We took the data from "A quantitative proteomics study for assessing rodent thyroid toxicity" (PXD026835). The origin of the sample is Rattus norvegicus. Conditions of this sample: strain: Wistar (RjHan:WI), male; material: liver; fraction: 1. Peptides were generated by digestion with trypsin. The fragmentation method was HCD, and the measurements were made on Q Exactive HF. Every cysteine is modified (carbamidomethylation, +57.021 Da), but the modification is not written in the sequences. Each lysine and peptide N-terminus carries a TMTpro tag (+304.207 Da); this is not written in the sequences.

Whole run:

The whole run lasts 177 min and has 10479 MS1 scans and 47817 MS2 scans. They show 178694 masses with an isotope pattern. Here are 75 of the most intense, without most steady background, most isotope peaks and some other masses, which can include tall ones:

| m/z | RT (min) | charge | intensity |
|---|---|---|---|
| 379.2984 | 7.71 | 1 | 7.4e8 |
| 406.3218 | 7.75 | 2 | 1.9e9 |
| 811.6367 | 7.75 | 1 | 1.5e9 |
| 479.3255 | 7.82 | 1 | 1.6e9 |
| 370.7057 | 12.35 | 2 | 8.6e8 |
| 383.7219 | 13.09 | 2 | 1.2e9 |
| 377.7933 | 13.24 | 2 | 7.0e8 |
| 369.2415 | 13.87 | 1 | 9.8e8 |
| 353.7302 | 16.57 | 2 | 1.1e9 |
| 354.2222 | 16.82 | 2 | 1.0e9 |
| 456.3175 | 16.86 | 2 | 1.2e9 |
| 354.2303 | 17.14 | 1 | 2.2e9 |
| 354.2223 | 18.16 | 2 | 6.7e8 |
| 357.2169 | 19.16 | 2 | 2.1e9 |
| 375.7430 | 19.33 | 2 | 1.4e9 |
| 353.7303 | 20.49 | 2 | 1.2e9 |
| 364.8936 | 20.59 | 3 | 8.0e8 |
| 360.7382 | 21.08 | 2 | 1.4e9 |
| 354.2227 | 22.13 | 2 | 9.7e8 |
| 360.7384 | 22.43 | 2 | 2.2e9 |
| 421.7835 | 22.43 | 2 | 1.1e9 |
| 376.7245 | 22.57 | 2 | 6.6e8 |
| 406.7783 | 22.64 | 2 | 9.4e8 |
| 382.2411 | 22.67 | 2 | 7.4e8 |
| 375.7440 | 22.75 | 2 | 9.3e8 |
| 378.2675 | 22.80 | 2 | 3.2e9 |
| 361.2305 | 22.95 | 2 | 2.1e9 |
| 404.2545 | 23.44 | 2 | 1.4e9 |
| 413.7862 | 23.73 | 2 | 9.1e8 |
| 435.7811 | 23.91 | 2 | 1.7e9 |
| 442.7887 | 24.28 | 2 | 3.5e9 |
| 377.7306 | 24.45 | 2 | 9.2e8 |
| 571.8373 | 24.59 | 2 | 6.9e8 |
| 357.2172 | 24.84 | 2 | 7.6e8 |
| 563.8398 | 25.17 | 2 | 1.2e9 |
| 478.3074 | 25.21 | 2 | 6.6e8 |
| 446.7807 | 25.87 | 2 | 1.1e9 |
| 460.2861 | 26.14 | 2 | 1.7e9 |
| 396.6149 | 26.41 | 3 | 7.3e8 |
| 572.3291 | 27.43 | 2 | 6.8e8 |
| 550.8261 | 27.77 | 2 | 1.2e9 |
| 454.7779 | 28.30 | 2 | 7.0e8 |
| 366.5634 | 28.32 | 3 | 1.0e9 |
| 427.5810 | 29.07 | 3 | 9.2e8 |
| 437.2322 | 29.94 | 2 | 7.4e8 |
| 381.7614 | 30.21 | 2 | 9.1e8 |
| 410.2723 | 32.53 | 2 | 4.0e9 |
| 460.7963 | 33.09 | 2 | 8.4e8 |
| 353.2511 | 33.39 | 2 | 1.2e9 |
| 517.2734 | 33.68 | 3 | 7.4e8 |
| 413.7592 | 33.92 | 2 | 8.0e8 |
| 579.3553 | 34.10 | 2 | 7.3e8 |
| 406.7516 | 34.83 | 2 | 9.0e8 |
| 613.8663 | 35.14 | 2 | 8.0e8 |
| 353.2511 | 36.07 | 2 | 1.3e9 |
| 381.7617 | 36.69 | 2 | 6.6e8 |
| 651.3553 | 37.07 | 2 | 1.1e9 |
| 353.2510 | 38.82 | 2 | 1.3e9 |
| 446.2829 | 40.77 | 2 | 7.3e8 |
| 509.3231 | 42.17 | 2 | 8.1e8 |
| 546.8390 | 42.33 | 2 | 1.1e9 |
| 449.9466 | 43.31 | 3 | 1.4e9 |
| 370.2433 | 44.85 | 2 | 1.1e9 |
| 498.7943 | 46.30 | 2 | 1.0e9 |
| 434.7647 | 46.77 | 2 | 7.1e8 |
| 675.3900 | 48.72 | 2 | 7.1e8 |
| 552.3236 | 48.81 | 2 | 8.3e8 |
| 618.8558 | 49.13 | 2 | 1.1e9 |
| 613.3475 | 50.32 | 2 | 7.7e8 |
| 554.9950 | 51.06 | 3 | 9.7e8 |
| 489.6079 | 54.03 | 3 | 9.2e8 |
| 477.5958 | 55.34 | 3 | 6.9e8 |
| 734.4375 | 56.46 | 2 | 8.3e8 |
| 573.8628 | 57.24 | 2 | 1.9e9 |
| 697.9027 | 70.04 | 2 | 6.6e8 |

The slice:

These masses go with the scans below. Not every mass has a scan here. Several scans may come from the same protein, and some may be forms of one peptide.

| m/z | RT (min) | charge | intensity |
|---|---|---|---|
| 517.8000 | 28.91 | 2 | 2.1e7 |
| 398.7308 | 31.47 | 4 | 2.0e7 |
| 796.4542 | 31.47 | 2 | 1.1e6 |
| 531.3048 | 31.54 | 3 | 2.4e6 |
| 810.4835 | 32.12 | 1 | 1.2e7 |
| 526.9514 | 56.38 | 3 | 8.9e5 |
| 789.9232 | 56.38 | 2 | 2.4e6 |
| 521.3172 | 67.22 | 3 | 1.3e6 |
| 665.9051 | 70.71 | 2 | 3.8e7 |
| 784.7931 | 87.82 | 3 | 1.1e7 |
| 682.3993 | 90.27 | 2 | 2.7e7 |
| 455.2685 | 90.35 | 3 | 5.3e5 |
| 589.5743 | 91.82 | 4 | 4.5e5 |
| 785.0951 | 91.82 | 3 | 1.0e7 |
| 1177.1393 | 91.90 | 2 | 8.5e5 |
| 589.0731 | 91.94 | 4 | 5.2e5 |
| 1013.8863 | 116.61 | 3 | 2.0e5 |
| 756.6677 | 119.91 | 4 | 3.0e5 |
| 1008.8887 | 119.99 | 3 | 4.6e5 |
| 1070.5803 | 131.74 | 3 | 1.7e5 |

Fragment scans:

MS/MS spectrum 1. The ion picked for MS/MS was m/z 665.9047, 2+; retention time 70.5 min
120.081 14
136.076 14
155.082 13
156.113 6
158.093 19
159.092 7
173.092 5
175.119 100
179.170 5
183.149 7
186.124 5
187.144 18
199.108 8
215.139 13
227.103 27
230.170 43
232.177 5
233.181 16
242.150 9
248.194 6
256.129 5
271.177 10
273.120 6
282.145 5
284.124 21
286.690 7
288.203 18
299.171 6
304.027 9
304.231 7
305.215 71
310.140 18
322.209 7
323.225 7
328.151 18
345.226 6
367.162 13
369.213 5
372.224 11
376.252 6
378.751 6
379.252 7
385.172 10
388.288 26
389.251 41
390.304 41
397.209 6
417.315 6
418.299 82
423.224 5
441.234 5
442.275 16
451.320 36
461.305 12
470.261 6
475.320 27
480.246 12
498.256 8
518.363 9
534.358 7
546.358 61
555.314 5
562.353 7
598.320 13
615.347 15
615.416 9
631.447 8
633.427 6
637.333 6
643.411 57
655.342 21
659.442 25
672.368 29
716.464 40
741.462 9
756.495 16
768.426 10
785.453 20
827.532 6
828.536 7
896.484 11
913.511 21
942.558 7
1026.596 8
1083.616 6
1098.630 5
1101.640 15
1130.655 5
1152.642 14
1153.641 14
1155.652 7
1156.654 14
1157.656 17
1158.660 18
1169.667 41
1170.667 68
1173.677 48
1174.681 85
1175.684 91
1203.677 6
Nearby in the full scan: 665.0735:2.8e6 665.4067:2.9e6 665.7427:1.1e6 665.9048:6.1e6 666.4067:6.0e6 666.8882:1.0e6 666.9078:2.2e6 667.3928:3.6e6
Match: LQLGPETLR
Confidence: very high, 99%
Alternatives: none in contention
Peaks accounted for:
158.09,y1-NH3
175.12,y1
271.18,y2-NH3
284.12,GPE internal
288.20,y2
299.17,y5-H2O++
305.22,cleaved tag
310.14,PET-H2O internal
328.15,PET internal
372.22,y3-NH3
385.17,GPET internal
389.25,y3
390.30,a1
397.21,LGPE internal
418.30,b1
441.23,PETL internal
518.36,a2
546.36,b2
598.32,y5-NH3
615.35,y5
631.45,a3
655.34,y6-NH3
659.44,b3
672.37,y6
716.46,b4
768.43,y7-NH3
785.45,y7
896.48,y8-NH3
913.51,y8
942.56,b6

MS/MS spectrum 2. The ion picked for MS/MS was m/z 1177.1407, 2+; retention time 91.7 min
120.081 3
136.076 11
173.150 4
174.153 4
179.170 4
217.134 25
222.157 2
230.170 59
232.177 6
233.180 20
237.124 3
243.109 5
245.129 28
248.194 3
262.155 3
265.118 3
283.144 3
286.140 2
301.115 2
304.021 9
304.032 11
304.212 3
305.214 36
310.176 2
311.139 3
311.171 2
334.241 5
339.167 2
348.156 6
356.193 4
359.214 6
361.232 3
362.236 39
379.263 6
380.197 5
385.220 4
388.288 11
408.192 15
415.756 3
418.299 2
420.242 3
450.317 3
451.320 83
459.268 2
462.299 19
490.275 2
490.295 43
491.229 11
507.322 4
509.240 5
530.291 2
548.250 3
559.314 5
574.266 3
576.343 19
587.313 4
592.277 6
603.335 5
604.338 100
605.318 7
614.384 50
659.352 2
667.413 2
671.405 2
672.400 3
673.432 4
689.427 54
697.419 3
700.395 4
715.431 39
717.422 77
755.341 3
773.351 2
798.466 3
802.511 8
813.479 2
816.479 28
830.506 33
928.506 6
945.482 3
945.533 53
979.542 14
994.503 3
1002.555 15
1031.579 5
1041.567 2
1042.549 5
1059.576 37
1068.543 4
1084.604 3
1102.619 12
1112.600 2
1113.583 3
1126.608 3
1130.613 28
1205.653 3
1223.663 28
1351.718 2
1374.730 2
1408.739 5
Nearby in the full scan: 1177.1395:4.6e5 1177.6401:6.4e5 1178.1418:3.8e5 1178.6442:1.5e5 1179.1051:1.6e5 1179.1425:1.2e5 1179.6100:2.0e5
Match: GQNLLDGGAPFYTTYK
Confidence: very high, 99%
Alternatives: none in contention
Peaks accounted for:
120.08,imm(F)
136.08,imm(Y)
217.13,PF-CO internal
237.12,YT-CO internal
243.11,QN internal
245.13,PF internal
265.12,YT internal
283.14,FY-CO internal
286.14,LDG internal
301.12,DGGA internal
305.21,cleaved tag
311.14,FY internal
334.24,a1
356.19,QNL internal
362.24,b1
408.19,PFY internal
451.32,y1
462.30,a2
490.30,b2
509.24,PFYT internal
576.34,a3
587.31,b3-NH3
604.34,b3
614.38,y2
689.43,a4
697.42,y3-H2O
700.40,b4-NH3
715.43,y3
717.42,b4
773.35,PFYTTY internal
798.47,y4-H2O
802.51,a5
813.48,b5-NH3
816.48,y4
830.51,b5
928.51,b6-NH3
945.53,b6
979.54,y5
1002.56,b7
1031.58,a8
1041.57,b8-H2O
1042.55,b8-NH3
1059.58,b8
1102.62,a9
1112.60,b9-H2O
1113.58,b9-NH3
1126.61,y6
1130.61,b9
1205.65,y7-H2O
1223.66,y7
1351.72,y9
1374.73,b11
1408.74,y10

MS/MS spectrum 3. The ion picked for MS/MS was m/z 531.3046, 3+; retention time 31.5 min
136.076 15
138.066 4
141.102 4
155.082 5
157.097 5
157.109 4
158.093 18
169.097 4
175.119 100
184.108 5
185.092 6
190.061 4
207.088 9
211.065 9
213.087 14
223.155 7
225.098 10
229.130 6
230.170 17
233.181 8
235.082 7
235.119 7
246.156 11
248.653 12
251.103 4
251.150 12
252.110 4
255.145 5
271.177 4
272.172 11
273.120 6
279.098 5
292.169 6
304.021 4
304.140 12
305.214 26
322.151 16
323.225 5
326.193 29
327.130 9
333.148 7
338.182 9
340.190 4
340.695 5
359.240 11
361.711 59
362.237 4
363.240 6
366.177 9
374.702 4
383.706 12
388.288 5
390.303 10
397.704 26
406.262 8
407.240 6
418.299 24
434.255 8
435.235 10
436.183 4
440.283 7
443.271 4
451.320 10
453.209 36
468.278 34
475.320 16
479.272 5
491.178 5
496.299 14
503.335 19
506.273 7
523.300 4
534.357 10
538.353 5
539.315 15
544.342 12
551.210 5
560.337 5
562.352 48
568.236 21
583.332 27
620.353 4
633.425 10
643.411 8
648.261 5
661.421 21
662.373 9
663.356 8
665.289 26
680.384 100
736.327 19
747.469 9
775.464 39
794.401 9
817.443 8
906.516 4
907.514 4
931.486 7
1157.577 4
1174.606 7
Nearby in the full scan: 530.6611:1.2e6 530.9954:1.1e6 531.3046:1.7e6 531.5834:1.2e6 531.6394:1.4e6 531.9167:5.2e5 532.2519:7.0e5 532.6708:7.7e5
Match: LGSVNHPSHLAR
Confidence: very high, 99%
Alternatives: none in contention
Peaks accounted for:
157.10,PS-CO internal
157.11,y1-H2O
158.09,y1-NH3
175.12,y1
185.09,PS internal
207.09,SH-H2O internal
223.16,HL-CO internal
225.10,SH internal
229.13,y2-NH3
235.12,HP internal
246.16,y2
248.65,y4++
251.15,HL internal
252.11,NH internal
292.17,y5++
304.14,HPS-H2O internal
305.21,cleaved tag
322.15,HPS internal
338.18,SHL internal
340.70,y6++
359.24,y3
390.30,a1
418.30,b1
435.24,PSHL internal
475.32,b2
479.27,y4-NH3
496.30,y4
506.27,PSHLA internal
534.36,a3
544.34,b3-H2O
562.35,b3
583.33,y5
633.43,a4
643.41,b4-H2O
661.42,b4
662.37,y6-H2O
663.36,y6-NH3
680.38,y6
747.47,a5
775.46,b5
817.44,y7
931.49,y8
1157.58,y11-NH3
1174.61,y11

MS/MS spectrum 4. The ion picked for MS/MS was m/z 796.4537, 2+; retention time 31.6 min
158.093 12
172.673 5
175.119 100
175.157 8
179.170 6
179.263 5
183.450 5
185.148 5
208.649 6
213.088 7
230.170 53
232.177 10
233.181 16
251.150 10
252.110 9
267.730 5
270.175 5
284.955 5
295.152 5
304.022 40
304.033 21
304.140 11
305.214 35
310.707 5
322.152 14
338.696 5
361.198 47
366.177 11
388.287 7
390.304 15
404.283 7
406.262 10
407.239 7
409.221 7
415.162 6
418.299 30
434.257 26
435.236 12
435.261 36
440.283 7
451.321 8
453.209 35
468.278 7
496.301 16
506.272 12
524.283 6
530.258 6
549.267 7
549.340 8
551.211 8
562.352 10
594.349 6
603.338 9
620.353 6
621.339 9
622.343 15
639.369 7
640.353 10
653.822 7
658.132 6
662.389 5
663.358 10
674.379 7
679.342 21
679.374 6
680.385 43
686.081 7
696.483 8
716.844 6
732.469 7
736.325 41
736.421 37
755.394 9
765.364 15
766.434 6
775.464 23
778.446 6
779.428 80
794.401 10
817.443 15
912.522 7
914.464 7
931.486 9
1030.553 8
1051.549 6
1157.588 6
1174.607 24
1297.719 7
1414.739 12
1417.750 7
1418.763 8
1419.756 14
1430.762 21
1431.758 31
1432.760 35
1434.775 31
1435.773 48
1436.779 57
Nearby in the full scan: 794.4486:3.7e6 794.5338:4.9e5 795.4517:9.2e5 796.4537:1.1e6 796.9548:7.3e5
Same neutral mass as scan 3, in a different charge state and at about the same time. Recurring here: that scan's b3, b5, y1, y4, y6, y7, y8 and y11.
Match: LGSVNHPSHLAR
Confidence: very high, 99%
Alternatives: none in contention
Peaks accounted for:
158.09,y1-NH3
175.12,y1
304.14,HPS-H2O internal
305.21,cleaved tag
322.15,HPS internal
390.30,a1
409.22,y7++
418.30,b1
435.24,PSHL internal
496.30,y4
506.27,PSHLA internal
562.35,b3
663.36,y6-NH3
680.39,y6
775.46,b5
817.44,y7
912.52,b6
914.46,y8-NH3
931.49,y8
1030.55,y9
1157.59,y11-NH3
1174.61,y11

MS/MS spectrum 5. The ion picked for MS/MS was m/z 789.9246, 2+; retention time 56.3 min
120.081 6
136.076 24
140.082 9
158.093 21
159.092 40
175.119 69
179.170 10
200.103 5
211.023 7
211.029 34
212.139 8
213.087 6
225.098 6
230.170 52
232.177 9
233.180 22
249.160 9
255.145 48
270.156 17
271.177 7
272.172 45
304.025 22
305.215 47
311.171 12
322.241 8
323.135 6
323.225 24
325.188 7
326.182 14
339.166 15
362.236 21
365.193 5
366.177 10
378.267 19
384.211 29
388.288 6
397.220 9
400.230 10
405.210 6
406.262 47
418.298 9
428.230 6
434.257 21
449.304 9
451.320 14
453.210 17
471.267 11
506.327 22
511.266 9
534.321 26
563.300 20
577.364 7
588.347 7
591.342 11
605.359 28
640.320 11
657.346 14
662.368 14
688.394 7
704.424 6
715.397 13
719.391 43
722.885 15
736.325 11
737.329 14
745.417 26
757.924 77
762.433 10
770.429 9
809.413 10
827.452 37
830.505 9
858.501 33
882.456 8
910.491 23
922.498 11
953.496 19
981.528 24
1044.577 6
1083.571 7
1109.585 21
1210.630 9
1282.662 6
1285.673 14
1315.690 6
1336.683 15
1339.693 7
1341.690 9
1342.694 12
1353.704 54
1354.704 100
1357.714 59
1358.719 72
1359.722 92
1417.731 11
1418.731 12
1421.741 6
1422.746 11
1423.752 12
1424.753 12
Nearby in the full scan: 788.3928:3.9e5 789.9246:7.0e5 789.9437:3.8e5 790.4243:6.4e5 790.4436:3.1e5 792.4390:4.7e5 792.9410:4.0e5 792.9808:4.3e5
Match: TQAM[+15.9949]GLWAQPR
Confidence: very high, 99%
Alternatives: none in contention
Peaks accounted for:
158.09,y1-NH3
159.09,imm(W)
175.12,y1
255.15,y2-NH3
272.17,y2
305.22,cleaved tag
378.27,a1
400.23,y3
406.26,b1
428.23,GLWA internal
471.27,y4
506.33,a2
534.32,b2
577.36,a3
605.36,b3
640.32,y5-NH3
657.35,y5
688.39,b4-CH4SO
745.42,b5-CH4SO
757.92,precursor-CH4SO++
770.43,y6
809.41,b5
827.45,y7
858.50,b6-CH4SO
910.49,y8-CH4SO
922.50,b6
981.53,y9-CH4SO
1044.58,b7-CH4SO
1109.59,y10-CH4SO

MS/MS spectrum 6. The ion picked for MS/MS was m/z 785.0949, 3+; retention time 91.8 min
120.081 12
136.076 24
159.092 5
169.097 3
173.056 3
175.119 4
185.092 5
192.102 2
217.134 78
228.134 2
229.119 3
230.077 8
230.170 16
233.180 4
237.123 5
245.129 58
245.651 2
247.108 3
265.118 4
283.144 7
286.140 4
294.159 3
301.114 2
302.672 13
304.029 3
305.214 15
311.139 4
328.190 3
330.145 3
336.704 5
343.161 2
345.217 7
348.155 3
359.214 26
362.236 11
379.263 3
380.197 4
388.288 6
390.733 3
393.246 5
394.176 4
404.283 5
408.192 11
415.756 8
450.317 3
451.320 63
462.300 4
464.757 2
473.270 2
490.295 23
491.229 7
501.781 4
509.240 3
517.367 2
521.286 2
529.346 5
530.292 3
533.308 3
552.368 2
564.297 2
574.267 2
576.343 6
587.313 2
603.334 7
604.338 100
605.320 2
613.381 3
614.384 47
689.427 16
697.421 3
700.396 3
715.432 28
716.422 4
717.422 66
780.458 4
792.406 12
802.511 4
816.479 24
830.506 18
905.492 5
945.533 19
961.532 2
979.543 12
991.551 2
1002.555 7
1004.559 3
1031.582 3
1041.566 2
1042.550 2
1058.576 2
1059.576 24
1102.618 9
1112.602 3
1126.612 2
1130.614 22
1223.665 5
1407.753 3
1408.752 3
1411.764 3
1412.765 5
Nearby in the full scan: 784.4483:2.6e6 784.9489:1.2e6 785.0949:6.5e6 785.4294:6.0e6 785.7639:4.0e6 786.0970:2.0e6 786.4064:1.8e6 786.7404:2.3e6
Same neutral mass as scan 2, in a different charge state and at about the same time. The peaks in common include that scan's y1, y2, y3, y4, y5, y6, y7 and y10.
Match: GQNLLDGGAPFYTTYK
Confidence: very high, 99%
Alternatives: none in contention
Peaks accounted for:
120.08,imm(F)
136.08,imm(Y)
169.10,AP internal
173.06,DG internal
217.13,PF-CO internal
228.13,NL internal
229.12,LD internal
230.08,DGG internal
237.12,YT-CO internal
245.13,PF internal
247.11,YT-H2O internal
265.12,YT internal
283.14,FY-CO internal
286.14,LDG internal
301.11,DGGA internal
305.21,cleaved tag
311.14,FY internal
343.16,LDGG internal
362.24,b1
408.19,PFY internal
451.32,y1
462.30,a2
473.27,b2-NH3
490.30,b2
509.24,PFYT internal
576.34,a3
587.31,b3-NH3
603.33,y7-H2O++
604.34,b3
614.38,y2
689.43,a4
697.42,y3-H2O
700.40,b4-NH3
715.43,y3
717.42,b4
802.51,a5
816.48,y4
830.51,b5
945.53,b6
961.53,y5-H2O
979.54,y5
1002.56,b7
1031.58,a8
1041.57,b8-H2O
1042.55,b8-NH3
1059.58,b8
1102.62,a9
1112.60,b9-H2O
1126.61,y6
1130.61,b9
1223.67,y7
1408.75,y10

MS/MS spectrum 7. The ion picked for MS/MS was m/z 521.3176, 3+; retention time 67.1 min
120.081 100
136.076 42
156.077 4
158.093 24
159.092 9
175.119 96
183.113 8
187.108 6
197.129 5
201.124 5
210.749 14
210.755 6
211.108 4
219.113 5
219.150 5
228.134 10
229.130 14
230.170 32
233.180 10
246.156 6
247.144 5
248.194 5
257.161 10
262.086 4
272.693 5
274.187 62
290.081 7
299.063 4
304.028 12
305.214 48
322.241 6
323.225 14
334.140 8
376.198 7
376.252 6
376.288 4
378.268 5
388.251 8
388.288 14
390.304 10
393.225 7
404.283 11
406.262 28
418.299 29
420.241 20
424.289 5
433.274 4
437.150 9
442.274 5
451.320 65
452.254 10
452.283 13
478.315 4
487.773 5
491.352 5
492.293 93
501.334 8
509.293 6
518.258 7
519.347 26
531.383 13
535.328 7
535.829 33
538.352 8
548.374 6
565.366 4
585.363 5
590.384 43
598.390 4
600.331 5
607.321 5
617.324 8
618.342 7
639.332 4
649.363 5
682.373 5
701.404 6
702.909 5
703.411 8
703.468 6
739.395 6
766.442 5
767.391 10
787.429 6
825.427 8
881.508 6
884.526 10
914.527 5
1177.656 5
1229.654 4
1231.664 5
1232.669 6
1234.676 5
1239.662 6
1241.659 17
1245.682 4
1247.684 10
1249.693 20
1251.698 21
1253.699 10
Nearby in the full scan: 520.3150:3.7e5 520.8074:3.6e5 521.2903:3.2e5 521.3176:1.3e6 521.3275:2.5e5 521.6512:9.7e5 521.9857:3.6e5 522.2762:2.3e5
Match: KFADVFAR
Confidence: very high, 99%
Alternatives: none in contention
Peaks accounted for:
120.08,imm(F)
158.09,y1-NH3
175.12,y1
229.13,y2-NH3
246.16,y2
305.21,cleaved tag
334.14,FAD internal
376.20,y3-NH3
393.23,y3
478.32,b3++
492.29,y4
535.83,b4++
585.36,b5++
607.32,y5
825.43,y7

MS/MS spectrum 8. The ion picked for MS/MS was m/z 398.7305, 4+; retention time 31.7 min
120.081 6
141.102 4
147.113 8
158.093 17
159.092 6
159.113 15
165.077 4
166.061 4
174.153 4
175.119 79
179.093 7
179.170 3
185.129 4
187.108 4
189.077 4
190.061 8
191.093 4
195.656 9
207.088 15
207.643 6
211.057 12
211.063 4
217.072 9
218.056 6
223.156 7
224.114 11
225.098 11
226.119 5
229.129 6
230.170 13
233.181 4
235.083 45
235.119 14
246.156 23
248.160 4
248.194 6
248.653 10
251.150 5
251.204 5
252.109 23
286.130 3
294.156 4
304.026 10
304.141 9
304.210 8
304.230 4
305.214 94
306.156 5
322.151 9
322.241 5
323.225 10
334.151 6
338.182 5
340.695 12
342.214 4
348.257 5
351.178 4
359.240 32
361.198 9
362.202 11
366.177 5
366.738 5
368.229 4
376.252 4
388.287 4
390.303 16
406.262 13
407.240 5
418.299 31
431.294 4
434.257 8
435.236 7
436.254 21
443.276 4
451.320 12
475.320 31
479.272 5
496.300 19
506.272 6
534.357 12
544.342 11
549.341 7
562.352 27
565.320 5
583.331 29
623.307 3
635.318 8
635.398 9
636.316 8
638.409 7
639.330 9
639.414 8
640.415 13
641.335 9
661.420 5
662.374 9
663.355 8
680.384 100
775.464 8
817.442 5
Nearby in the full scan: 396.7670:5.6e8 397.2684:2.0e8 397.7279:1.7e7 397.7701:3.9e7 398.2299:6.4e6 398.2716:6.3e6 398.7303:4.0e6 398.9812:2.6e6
Same neutral mass as scan 4, at another charge and at about the same time. The peaks in common include that scan's b1, b3, b5, y1, y4, y6 and y7.
Match: LGSVNHPSHLAR
Confidence: very high, 99%
Alternatives: none in contention
Peaks accounted for:
158.09,y1-NH3
159.11,SV-CO internal
175.12,y1
185.13,LA internal
187.11,SV internal
207.09,SH-H2O internal
223.16,HL-CO internal
224.11,NH-CO internal
225.10,SH internal
229.13,y2-NH3
235.12,HP internal
246.16,y2
248.65,y4++
251.15,HL internal
252.11,NH internal
304.14,HPS-H2O internal
305.21,cleaved tag
322.15,HPS internal
338.18,SHL internal
340.70,y6++
342.21,y3-NH3
351.18,VNH internal
359.24,y3
390.30,a1
418.30,b1
435.24,PSHL internal
475.32,b2
479.27,y4-NH3
496.30,y4
506.27,PSHLA internal
534.36,a3
544.34,b3-H2O
562.35,b3
565.32,y5-H2O
583.33,y5
661.42,b4
662.37,y6-H2O
663.36,y6-NH3
680.38,y6
775.46,b5
817.44,y7

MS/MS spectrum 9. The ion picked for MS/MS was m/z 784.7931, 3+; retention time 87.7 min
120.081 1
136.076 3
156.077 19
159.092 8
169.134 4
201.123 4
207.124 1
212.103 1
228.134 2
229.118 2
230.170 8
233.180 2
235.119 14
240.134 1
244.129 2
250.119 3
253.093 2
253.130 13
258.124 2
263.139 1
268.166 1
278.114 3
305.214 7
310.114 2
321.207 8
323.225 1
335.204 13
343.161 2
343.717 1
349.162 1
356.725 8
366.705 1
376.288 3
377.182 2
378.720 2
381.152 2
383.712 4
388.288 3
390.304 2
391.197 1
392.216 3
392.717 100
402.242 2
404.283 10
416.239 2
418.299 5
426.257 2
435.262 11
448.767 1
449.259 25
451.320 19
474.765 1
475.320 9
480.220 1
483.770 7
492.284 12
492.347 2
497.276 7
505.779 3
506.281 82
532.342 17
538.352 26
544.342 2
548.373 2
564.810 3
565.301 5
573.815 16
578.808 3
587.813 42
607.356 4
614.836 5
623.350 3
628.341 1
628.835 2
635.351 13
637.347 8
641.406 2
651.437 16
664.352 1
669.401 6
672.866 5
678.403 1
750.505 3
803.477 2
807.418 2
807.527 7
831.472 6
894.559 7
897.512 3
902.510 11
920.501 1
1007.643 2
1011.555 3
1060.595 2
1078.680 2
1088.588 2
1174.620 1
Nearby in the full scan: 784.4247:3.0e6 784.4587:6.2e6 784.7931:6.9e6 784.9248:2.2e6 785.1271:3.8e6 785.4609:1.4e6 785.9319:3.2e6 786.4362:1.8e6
Match: VAGHDINYVALSGVLSK with an M+1 precursor
Confidence: very high, 99%
Alternatives: none in contention
Peaks accounted for:
136.08,imm(Y)
201.12,LS internal
228.13,IN internal
229.12,DI internal
244.13,SGV internal
250.12,NY-CO internal
253.09,HD internal
263.14,YV internal
278.11,NY internal
305.21,cleaved tag
310.11,GHD internal
335.20,b4++
343.16,DIN internal
376.29,a1
377.18,NYV internal
381.15,AGHD internal
383.71,b5-H2O++
391.20,INY internal
392.72,b5++
404.28,b1
449.26,b6++
451.32,y1
475.32,b2
480.22,HDIN internal
497.28,b7-H2O++
506.28,b7++
532.34,b3
538.35,y2
578.81,b8-H2O++
587.81,b8++
628.34,b9-H2O++
628.84,b9-NH3++
637.35,b9++
641.41,a4
651.44,y3
664.35,b10-NH3++
669.40,b4
672.87,b10++
750.51,y4
807.53,y5
894.56,y6
897.51,b6
1007.64,y7
1011.56,b7
1078.68,y8
1174.62,b8

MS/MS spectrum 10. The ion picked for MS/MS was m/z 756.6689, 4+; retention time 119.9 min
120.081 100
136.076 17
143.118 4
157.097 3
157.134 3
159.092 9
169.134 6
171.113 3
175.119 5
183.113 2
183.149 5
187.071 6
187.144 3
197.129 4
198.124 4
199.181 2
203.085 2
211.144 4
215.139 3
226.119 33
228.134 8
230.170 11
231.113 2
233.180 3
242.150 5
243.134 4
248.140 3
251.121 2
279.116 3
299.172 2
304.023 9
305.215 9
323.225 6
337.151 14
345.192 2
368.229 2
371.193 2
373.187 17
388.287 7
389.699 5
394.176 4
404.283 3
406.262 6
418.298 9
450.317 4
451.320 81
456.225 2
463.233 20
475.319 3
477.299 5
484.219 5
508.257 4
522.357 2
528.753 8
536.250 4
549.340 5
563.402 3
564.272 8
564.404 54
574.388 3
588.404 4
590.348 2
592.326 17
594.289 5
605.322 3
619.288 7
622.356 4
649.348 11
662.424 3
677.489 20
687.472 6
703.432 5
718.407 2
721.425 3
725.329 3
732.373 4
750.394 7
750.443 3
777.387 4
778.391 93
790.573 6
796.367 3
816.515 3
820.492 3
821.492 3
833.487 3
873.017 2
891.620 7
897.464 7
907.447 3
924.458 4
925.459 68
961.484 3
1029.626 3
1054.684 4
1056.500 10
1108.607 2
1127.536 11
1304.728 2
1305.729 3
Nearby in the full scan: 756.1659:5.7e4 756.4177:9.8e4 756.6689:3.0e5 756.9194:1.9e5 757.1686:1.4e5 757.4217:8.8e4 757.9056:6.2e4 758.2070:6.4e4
Match: TADGEFMAVGAIEPQFYTLLLK with an M+1 precursor
Confidence: very high, 99%
Alternatives: none in contention
Peaks accounted for:
120.08,imm(F)
136.08,imm(Y)
143.12,AV-CO internal
157.10,VG internal
171.11,AV internal
187.07,AD internal
187.14,TL-CO internal
197.13,TL-H2O internal
198.12,PQ-CO internal
203.09,MA internal
215.14,TL internal
226.12,PQ internal
228.13,AVG internal
242.15,GAI internal
243.13,IE internal
251.12,FM-CO internal
279.12,FM internal
299.17,AVGA internal
305.22,cleaved tag
371.19,GAIE internal
373.19,PQF internal
406.26,b1
451.32,y1
477.30,b2
536.25,PQFY internal
564.40,y2
592.33,b3
649.35,b4
677.49,y3
750.39,a5
778.39,b5
790.57,y4
891.62,y5
897.46,a6
907.45,b6-H2O
925.46,b6
1054.68,y6
1056.50,b7
1127.54,b8

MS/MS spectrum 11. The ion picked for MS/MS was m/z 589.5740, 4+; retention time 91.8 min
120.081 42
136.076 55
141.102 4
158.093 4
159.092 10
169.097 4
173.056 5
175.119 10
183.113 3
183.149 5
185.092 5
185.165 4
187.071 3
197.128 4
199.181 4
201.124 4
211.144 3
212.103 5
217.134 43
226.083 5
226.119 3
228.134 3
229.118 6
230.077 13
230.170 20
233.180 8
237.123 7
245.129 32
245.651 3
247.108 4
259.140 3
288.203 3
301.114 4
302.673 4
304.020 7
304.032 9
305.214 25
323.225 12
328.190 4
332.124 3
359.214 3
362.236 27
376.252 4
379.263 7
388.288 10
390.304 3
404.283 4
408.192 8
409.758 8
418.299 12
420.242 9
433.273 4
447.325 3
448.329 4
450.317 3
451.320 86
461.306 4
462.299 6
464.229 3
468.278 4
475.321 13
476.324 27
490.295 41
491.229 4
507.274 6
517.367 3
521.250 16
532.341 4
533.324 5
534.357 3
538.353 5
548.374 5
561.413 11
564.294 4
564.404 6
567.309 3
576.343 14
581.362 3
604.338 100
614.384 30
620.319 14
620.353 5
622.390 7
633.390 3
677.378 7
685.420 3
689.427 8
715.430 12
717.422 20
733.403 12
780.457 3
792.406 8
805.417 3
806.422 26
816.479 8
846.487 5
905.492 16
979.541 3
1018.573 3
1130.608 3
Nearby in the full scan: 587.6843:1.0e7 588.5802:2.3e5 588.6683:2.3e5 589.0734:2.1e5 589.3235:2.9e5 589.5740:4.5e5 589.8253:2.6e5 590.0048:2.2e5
Match: GQNLLDGGAPFYTTYK with an M+2 precursor
Confidence: very high, 99%
Alternatives: none in contention
Peaks accounted for:
120.08,imm(F)
136.08,imm(Y)
141.10,AP-CO internal
169.10,AP internal
173.06,DG internal
201.12,LD-CO internal
217.13,PF-CO internal
226.12,GAP internal
228.13,NL internal
229.12,LD internal
230.08,DGG internal
245.13,PF internal
301.11,DGGA internal
305.21,cleaved tag
362.24,b1
408.19,PFY internal
451.32,y1
462.30,a2
490.30,b2
576.34,a3
604.34,b3
614.38,y2
689.43,a4
715.43,y3
717.42,b4
816.48,y4
979.54,y5
1130.61,b9

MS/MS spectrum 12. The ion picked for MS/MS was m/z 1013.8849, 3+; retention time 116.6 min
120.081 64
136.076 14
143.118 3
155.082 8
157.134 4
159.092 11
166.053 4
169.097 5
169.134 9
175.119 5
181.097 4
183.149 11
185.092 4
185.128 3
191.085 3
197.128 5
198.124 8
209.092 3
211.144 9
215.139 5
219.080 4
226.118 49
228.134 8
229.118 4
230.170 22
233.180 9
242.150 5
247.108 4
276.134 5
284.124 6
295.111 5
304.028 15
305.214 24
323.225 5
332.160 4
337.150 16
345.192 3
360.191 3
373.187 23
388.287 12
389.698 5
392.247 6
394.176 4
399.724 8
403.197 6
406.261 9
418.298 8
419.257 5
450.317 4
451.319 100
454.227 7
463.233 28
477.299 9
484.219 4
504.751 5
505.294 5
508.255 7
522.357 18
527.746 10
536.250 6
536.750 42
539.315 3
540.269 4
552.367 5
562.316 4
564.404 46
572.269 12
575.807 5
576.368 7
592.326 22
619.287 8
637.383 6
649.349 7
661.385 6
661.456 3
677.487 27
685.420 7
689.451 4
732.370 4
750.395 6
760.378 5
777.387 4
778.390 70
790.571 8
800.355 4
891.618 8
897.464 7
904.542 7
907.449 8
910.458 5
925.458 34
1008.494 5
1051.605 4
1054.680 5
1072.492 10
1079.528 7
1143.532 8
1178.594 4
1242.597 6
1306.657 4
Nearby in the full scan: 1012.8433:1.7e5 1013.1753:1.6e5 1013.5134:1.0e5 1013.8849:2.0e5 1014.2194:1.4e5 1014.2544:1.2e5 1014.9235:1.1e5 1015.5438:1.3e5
Match: TADGEFM[+15.9949]AVGAIEPQFYTLLLK with an M+1 precursor
Confidence: very high, 98%
Alternatives: none in contention
Peaks accounted for:
120.08,imm(F)
136.08,imm(Y)
157.13,AI-CO internal
185.13,AI internal
191.09,M[+15.9949]A-CO internal
197.13,TL-H2O internal
198.12,PQ-CO internal
215.14,TL internal
219.08,M[+15.9949]A internal
226.12,PQ internal
228.13,AVG internal
242.15,GAI internal
276.13,QF internal
295.11,FM[+15.9949] internal
305.21,cleaved tag
373.19,PQF internal
406.26,b1
451.32,y1
477.30,b2
536.25,PQFY internal
564.40,y2
592.33,b3
649.35,b4
677.49,y3
750.40,a5
760.38,b5-H2O
778.39,b5
790.57,y4
891.62,y5
897.46,a6
907.45,b6-H2O
925.46,b6
1008.49,b7-CH4SO
1054.68,y6
1072.49,b7
1079.53,b8-CH4SO
1143.53,b8
1178.59,b9-CH4SO
1242.60,b9
1306.66,b11-CH4SO

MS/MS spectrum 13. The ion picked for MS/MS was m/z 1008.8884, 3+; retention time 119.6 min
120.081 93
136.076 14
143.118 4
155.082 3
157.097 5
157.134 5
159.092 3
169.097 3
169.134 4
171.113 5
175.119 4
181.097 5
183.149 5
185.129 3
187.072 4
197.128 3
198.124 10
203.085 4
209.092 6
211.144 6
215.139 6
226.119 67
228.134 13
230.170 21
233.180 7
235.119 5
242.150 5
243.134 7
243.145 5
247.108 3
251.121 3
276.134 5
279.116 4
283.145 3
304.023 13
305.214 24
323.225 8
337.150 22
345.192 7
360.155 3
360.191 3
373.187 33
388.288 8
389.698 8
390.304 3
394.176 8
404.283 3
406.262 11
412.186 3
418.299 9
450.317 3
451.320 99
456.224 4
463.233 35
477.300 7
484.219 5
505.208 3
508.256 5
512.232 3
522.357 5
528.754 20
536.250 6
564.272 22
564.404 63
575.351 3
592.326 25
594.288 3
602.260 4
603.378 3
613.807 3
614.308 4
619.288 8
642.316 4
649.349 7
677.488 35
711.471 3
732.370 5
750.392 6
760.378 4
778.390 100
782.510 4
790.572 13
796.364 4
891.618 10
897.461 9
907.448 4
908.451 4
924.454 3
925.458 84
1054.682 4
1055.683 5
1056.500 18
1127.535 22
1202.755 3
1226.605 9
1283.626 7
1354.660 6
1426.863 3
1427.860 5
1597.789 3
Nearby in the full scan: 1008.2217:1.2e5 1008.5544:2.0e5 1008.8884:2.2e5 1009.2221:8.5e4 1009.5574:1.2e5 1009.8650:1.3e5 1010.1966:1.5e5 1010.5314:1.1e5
Match: TADGEFMAVGAIEPQFYTLLLK with an M+2 precursor
Confidence: very high, 99%
Alternatives: none in contention
Peaks accounted for:
120.08,imm(F)
136.08,imm(Y)
143.12,AV-CO internal
157.10,VG internal
157.13,AI-CO internal
171.11,AV internal
185.13,AI internal
187.07,AD internal
197.13,TL-H2O internal
198.12,PQ-CO internal
203.09,MA internal
215.14,TL internal
226.12,PQ internal
228.13,AVG internal
242.15,GAI internal
243.13,IE internal
251.12,FM-CO internal
276.13,QF internal
279.12,FM internal
305.21,cleaved tag
373.19,PQF internal
394.18,FYT-H2O internal
406.26,b1
412.19,FYT internal
451.32,y1
477.30,b2
536.25,PQFY internal
564.40,y2
592.33,b3
649.35,b4
677.49,y3
750.39,a5
760.38,b5-H2O
778.39,b5
790.57,y4
891.62,y5
897.46,a6
907.45,b6-H2O
908.45,b6-H2O 13C
925.46,b6
1054.68,y6
1055.68,y6 13C
1056.50,b7
1127.54,b8
1226.61,b9
1283.63,b10
1354.66,b11
1426.86,y9
1427.86,y9 13C

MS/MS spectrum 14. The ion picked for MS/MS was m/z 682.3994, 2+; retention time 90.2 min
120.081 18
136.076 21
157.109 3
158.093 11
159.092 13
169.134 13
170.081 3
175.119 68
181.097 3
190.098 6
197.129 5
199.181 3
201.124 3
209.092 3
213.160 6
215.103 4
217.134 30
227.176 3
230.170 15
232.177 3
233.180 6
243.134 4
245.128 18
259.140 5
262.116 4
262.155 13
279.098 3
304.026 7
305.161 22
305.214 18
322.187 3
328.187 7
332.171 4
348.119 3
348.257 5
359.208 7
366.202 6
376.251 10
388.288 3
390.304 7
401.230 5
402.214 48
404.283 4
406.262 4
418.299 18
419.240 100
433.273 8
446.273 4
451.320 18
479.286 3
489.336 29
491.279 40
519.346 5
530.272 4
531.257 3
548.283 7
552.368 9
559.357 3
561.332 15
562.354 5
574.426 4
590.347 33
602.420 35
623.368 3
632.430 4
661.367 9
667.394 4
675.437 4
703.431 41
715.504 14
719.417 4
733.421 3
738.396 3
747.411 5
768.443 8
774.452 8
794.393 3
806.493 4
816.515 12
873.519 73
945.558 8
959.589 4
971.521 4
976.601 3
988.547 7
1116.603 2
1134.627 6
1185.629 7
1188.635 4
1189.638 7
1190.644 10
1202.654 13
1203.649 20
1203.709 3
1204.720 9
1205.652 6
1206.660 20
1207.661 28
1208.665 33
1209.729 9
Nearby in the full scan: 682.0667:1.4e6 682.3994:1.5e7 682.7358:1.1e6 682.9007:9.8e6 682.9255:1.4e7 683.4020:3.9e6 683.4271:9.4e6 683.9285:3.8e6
Match: ADVLLEPFR
Confidence: very high, 99%
Alternatives: none in contention
Peaks accounted for:
120.08,imm(F)
157.11,y1-H2O
158.09,y1-NH3
175.12,y1
199.18,LL-CO internal
213.16,VL internal
215.10,DV internal
217.13,PF-CO internal
227.18,LL internal
243.13,LE internal
245.13,PF internal
305.16,y2-NH3
305.21,cleaved tag
322.19,y2
328.19,DVL internal
348.26,a1
376.25,b1
401.23,y3-H2O
402.21,y3-NH3
419.24,y3
491.28,b2
530.27,y4-H2O
531.26,y4-NH3
548.28,y4
562.35,a3
590.35,b3
661.37,y5
675.44,a4
703.43,b4
774.45,y6
816.52,b5
873.52,y7
945.56,b6
971.52,y8-NH3
988.55,y8
Likely interfering peptide: TLLSSLGITR (2+), giving y4 446.27, b2 519.35, y5 559.36, b3 632.43, y7 733.42, b5 806.49, y9 959.59, b7 976.60

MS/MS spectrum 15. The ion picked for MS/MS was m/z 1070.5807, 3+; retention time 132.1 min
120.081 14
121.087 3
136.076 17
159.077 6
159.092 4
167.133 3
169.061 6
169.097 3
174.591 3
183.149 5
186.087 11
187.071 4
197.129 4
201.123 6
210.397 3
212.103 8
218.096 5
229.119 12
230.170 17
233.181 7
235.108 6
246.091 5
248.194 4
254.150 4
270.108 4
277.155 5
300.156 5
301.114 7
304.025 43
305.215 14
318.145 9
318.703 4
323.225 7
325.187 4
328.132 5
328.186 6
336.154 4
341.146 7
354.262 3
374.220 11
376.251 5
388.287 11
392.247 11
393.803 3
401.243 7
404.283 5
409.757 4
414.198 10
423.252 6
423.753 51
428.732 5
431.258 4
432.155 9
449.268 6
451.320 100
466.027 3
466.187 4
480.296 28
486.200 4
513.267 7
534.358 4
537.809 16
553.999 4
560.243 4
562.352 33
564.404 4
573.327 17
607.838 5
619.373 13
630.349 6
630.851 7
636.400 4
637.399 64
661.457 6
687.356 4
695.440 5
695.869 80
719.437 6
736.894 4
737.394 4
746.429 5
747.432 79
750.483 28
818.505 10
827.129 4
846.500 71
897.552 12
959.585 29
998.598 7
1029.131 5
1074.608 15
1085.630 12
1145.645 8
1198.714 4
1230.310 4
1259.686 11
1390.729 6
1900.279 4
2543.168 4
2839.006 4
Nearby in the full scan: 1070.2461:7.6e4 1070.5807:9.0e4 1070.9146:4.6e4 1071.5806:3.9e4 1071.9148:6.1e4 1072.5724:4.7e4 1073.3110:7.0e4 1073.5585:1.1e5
Match: SGLGQVIDANMVEGTAYLSTFLWK with an M+1 precursor
Confidence: very high, 99%
Alternatives: none in contention
Peaks accounted for:
120.08,imm(F)
136.08,imm(Y)
159.08,GT internal
159.09,imm(W)
186.09,GQ internal
187.07,DA internal
201.12,LS internal
218.10,NM-CO internal
229.12,ID internal
235.11,AY internal
246.09,NM internal
277.16,YL internal
300.16,IDA internal
301.11,DAN internal
305.22,cleaved tag
318.15,TAY-H2O internal
328.19,VID internal
336.15,TAY internal
392.25,b1
414.20,IDAN internal
431.26,b2-H2O
432.16,DANM internal
449.27,b2
451.32,y1
534.36,a3
562.35,b3
619.37,b4
637.40,y2
719.44,a5
747.43,b5
750.48,y3
818.51,a6
846.50,b6
897.55,y4
959.59,b7
998.60,y5
1074.61,b8
1085.63,y6
1145.65,b9
1198.71,y7
1259.69,b10
1390.73,b11

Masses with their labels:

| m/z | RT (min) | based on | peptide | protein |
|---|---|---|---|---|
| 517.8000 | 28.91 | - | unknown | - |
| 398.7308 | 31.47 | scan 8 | LGSVNHPSHLAR | Amacr |
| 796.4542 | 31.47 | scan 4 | LGSVNHPSHLAR | Amacr |
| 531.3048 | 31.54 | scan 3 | LGSVNHPSHLAR | Amacr |
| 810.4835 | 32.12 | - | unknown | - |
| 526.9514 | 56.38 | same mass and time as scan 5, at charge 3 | TQAM[+15.9949]GLWAQPR | Amacr |
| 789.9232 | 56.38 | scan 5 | TQAM[+15.9949]GLWAQPR | Amacr |
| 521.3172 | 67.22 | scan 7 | KFADVFAR | Amacr |
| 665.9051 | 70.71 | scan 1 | LQLGPETLR | Amacr |
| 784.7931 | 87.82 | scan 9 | VAGHDINYVALSGVLSK with an M+1 precursor | Amacr |
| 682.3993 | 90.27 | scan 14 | ADVLLEPFR | Amacr |
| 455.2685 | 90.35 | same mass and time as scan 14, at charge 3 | ADVLLEPFR | Amacr |
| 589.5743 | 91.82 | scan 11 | GQNLLDGGAPFYTTYK with an M+2 precursor | Amacr |
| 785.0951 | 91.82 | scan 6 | GQNLLDGGAPFYTTYK | Amacr |
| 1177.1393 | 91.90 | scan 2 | GQNLLDGGAPFYTTYK | Amacr |
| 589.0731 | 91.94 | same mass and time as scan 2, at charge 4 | GQNLLDGGAPFYTTYK | Amacr |
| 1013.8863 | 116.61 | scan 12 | TADGEFM[+15.9949]AVGAIEPQFYTLLLK with an M+1 precursor | Amacr |
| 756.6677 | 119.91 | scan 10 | TADGEFMAVGAIEPQFYTLLLK with an M+1 precursor | Amacr |
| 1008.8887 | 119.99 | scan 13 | TADGEFMAVGAIEPQFYTLLLK with an M+2 precursor | Amacr |
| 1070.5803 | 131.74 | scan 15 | SGLGQVIDANMVEGTAYLSTFLWK with an M+1 precursor | Amacr |

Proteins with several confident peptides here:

- Scans 1, 2, 3, 4, 5, 6, 7, 8, 9, 10, 11, 12, 13, 14 and 15: 9 peptides of Alpha-methylacyl-CoA racemase (Amacr, P70473). These scans cover residues 37-48, 73-81, 88-96, 119-135, 174-246 and 270-277 of its 382 residues.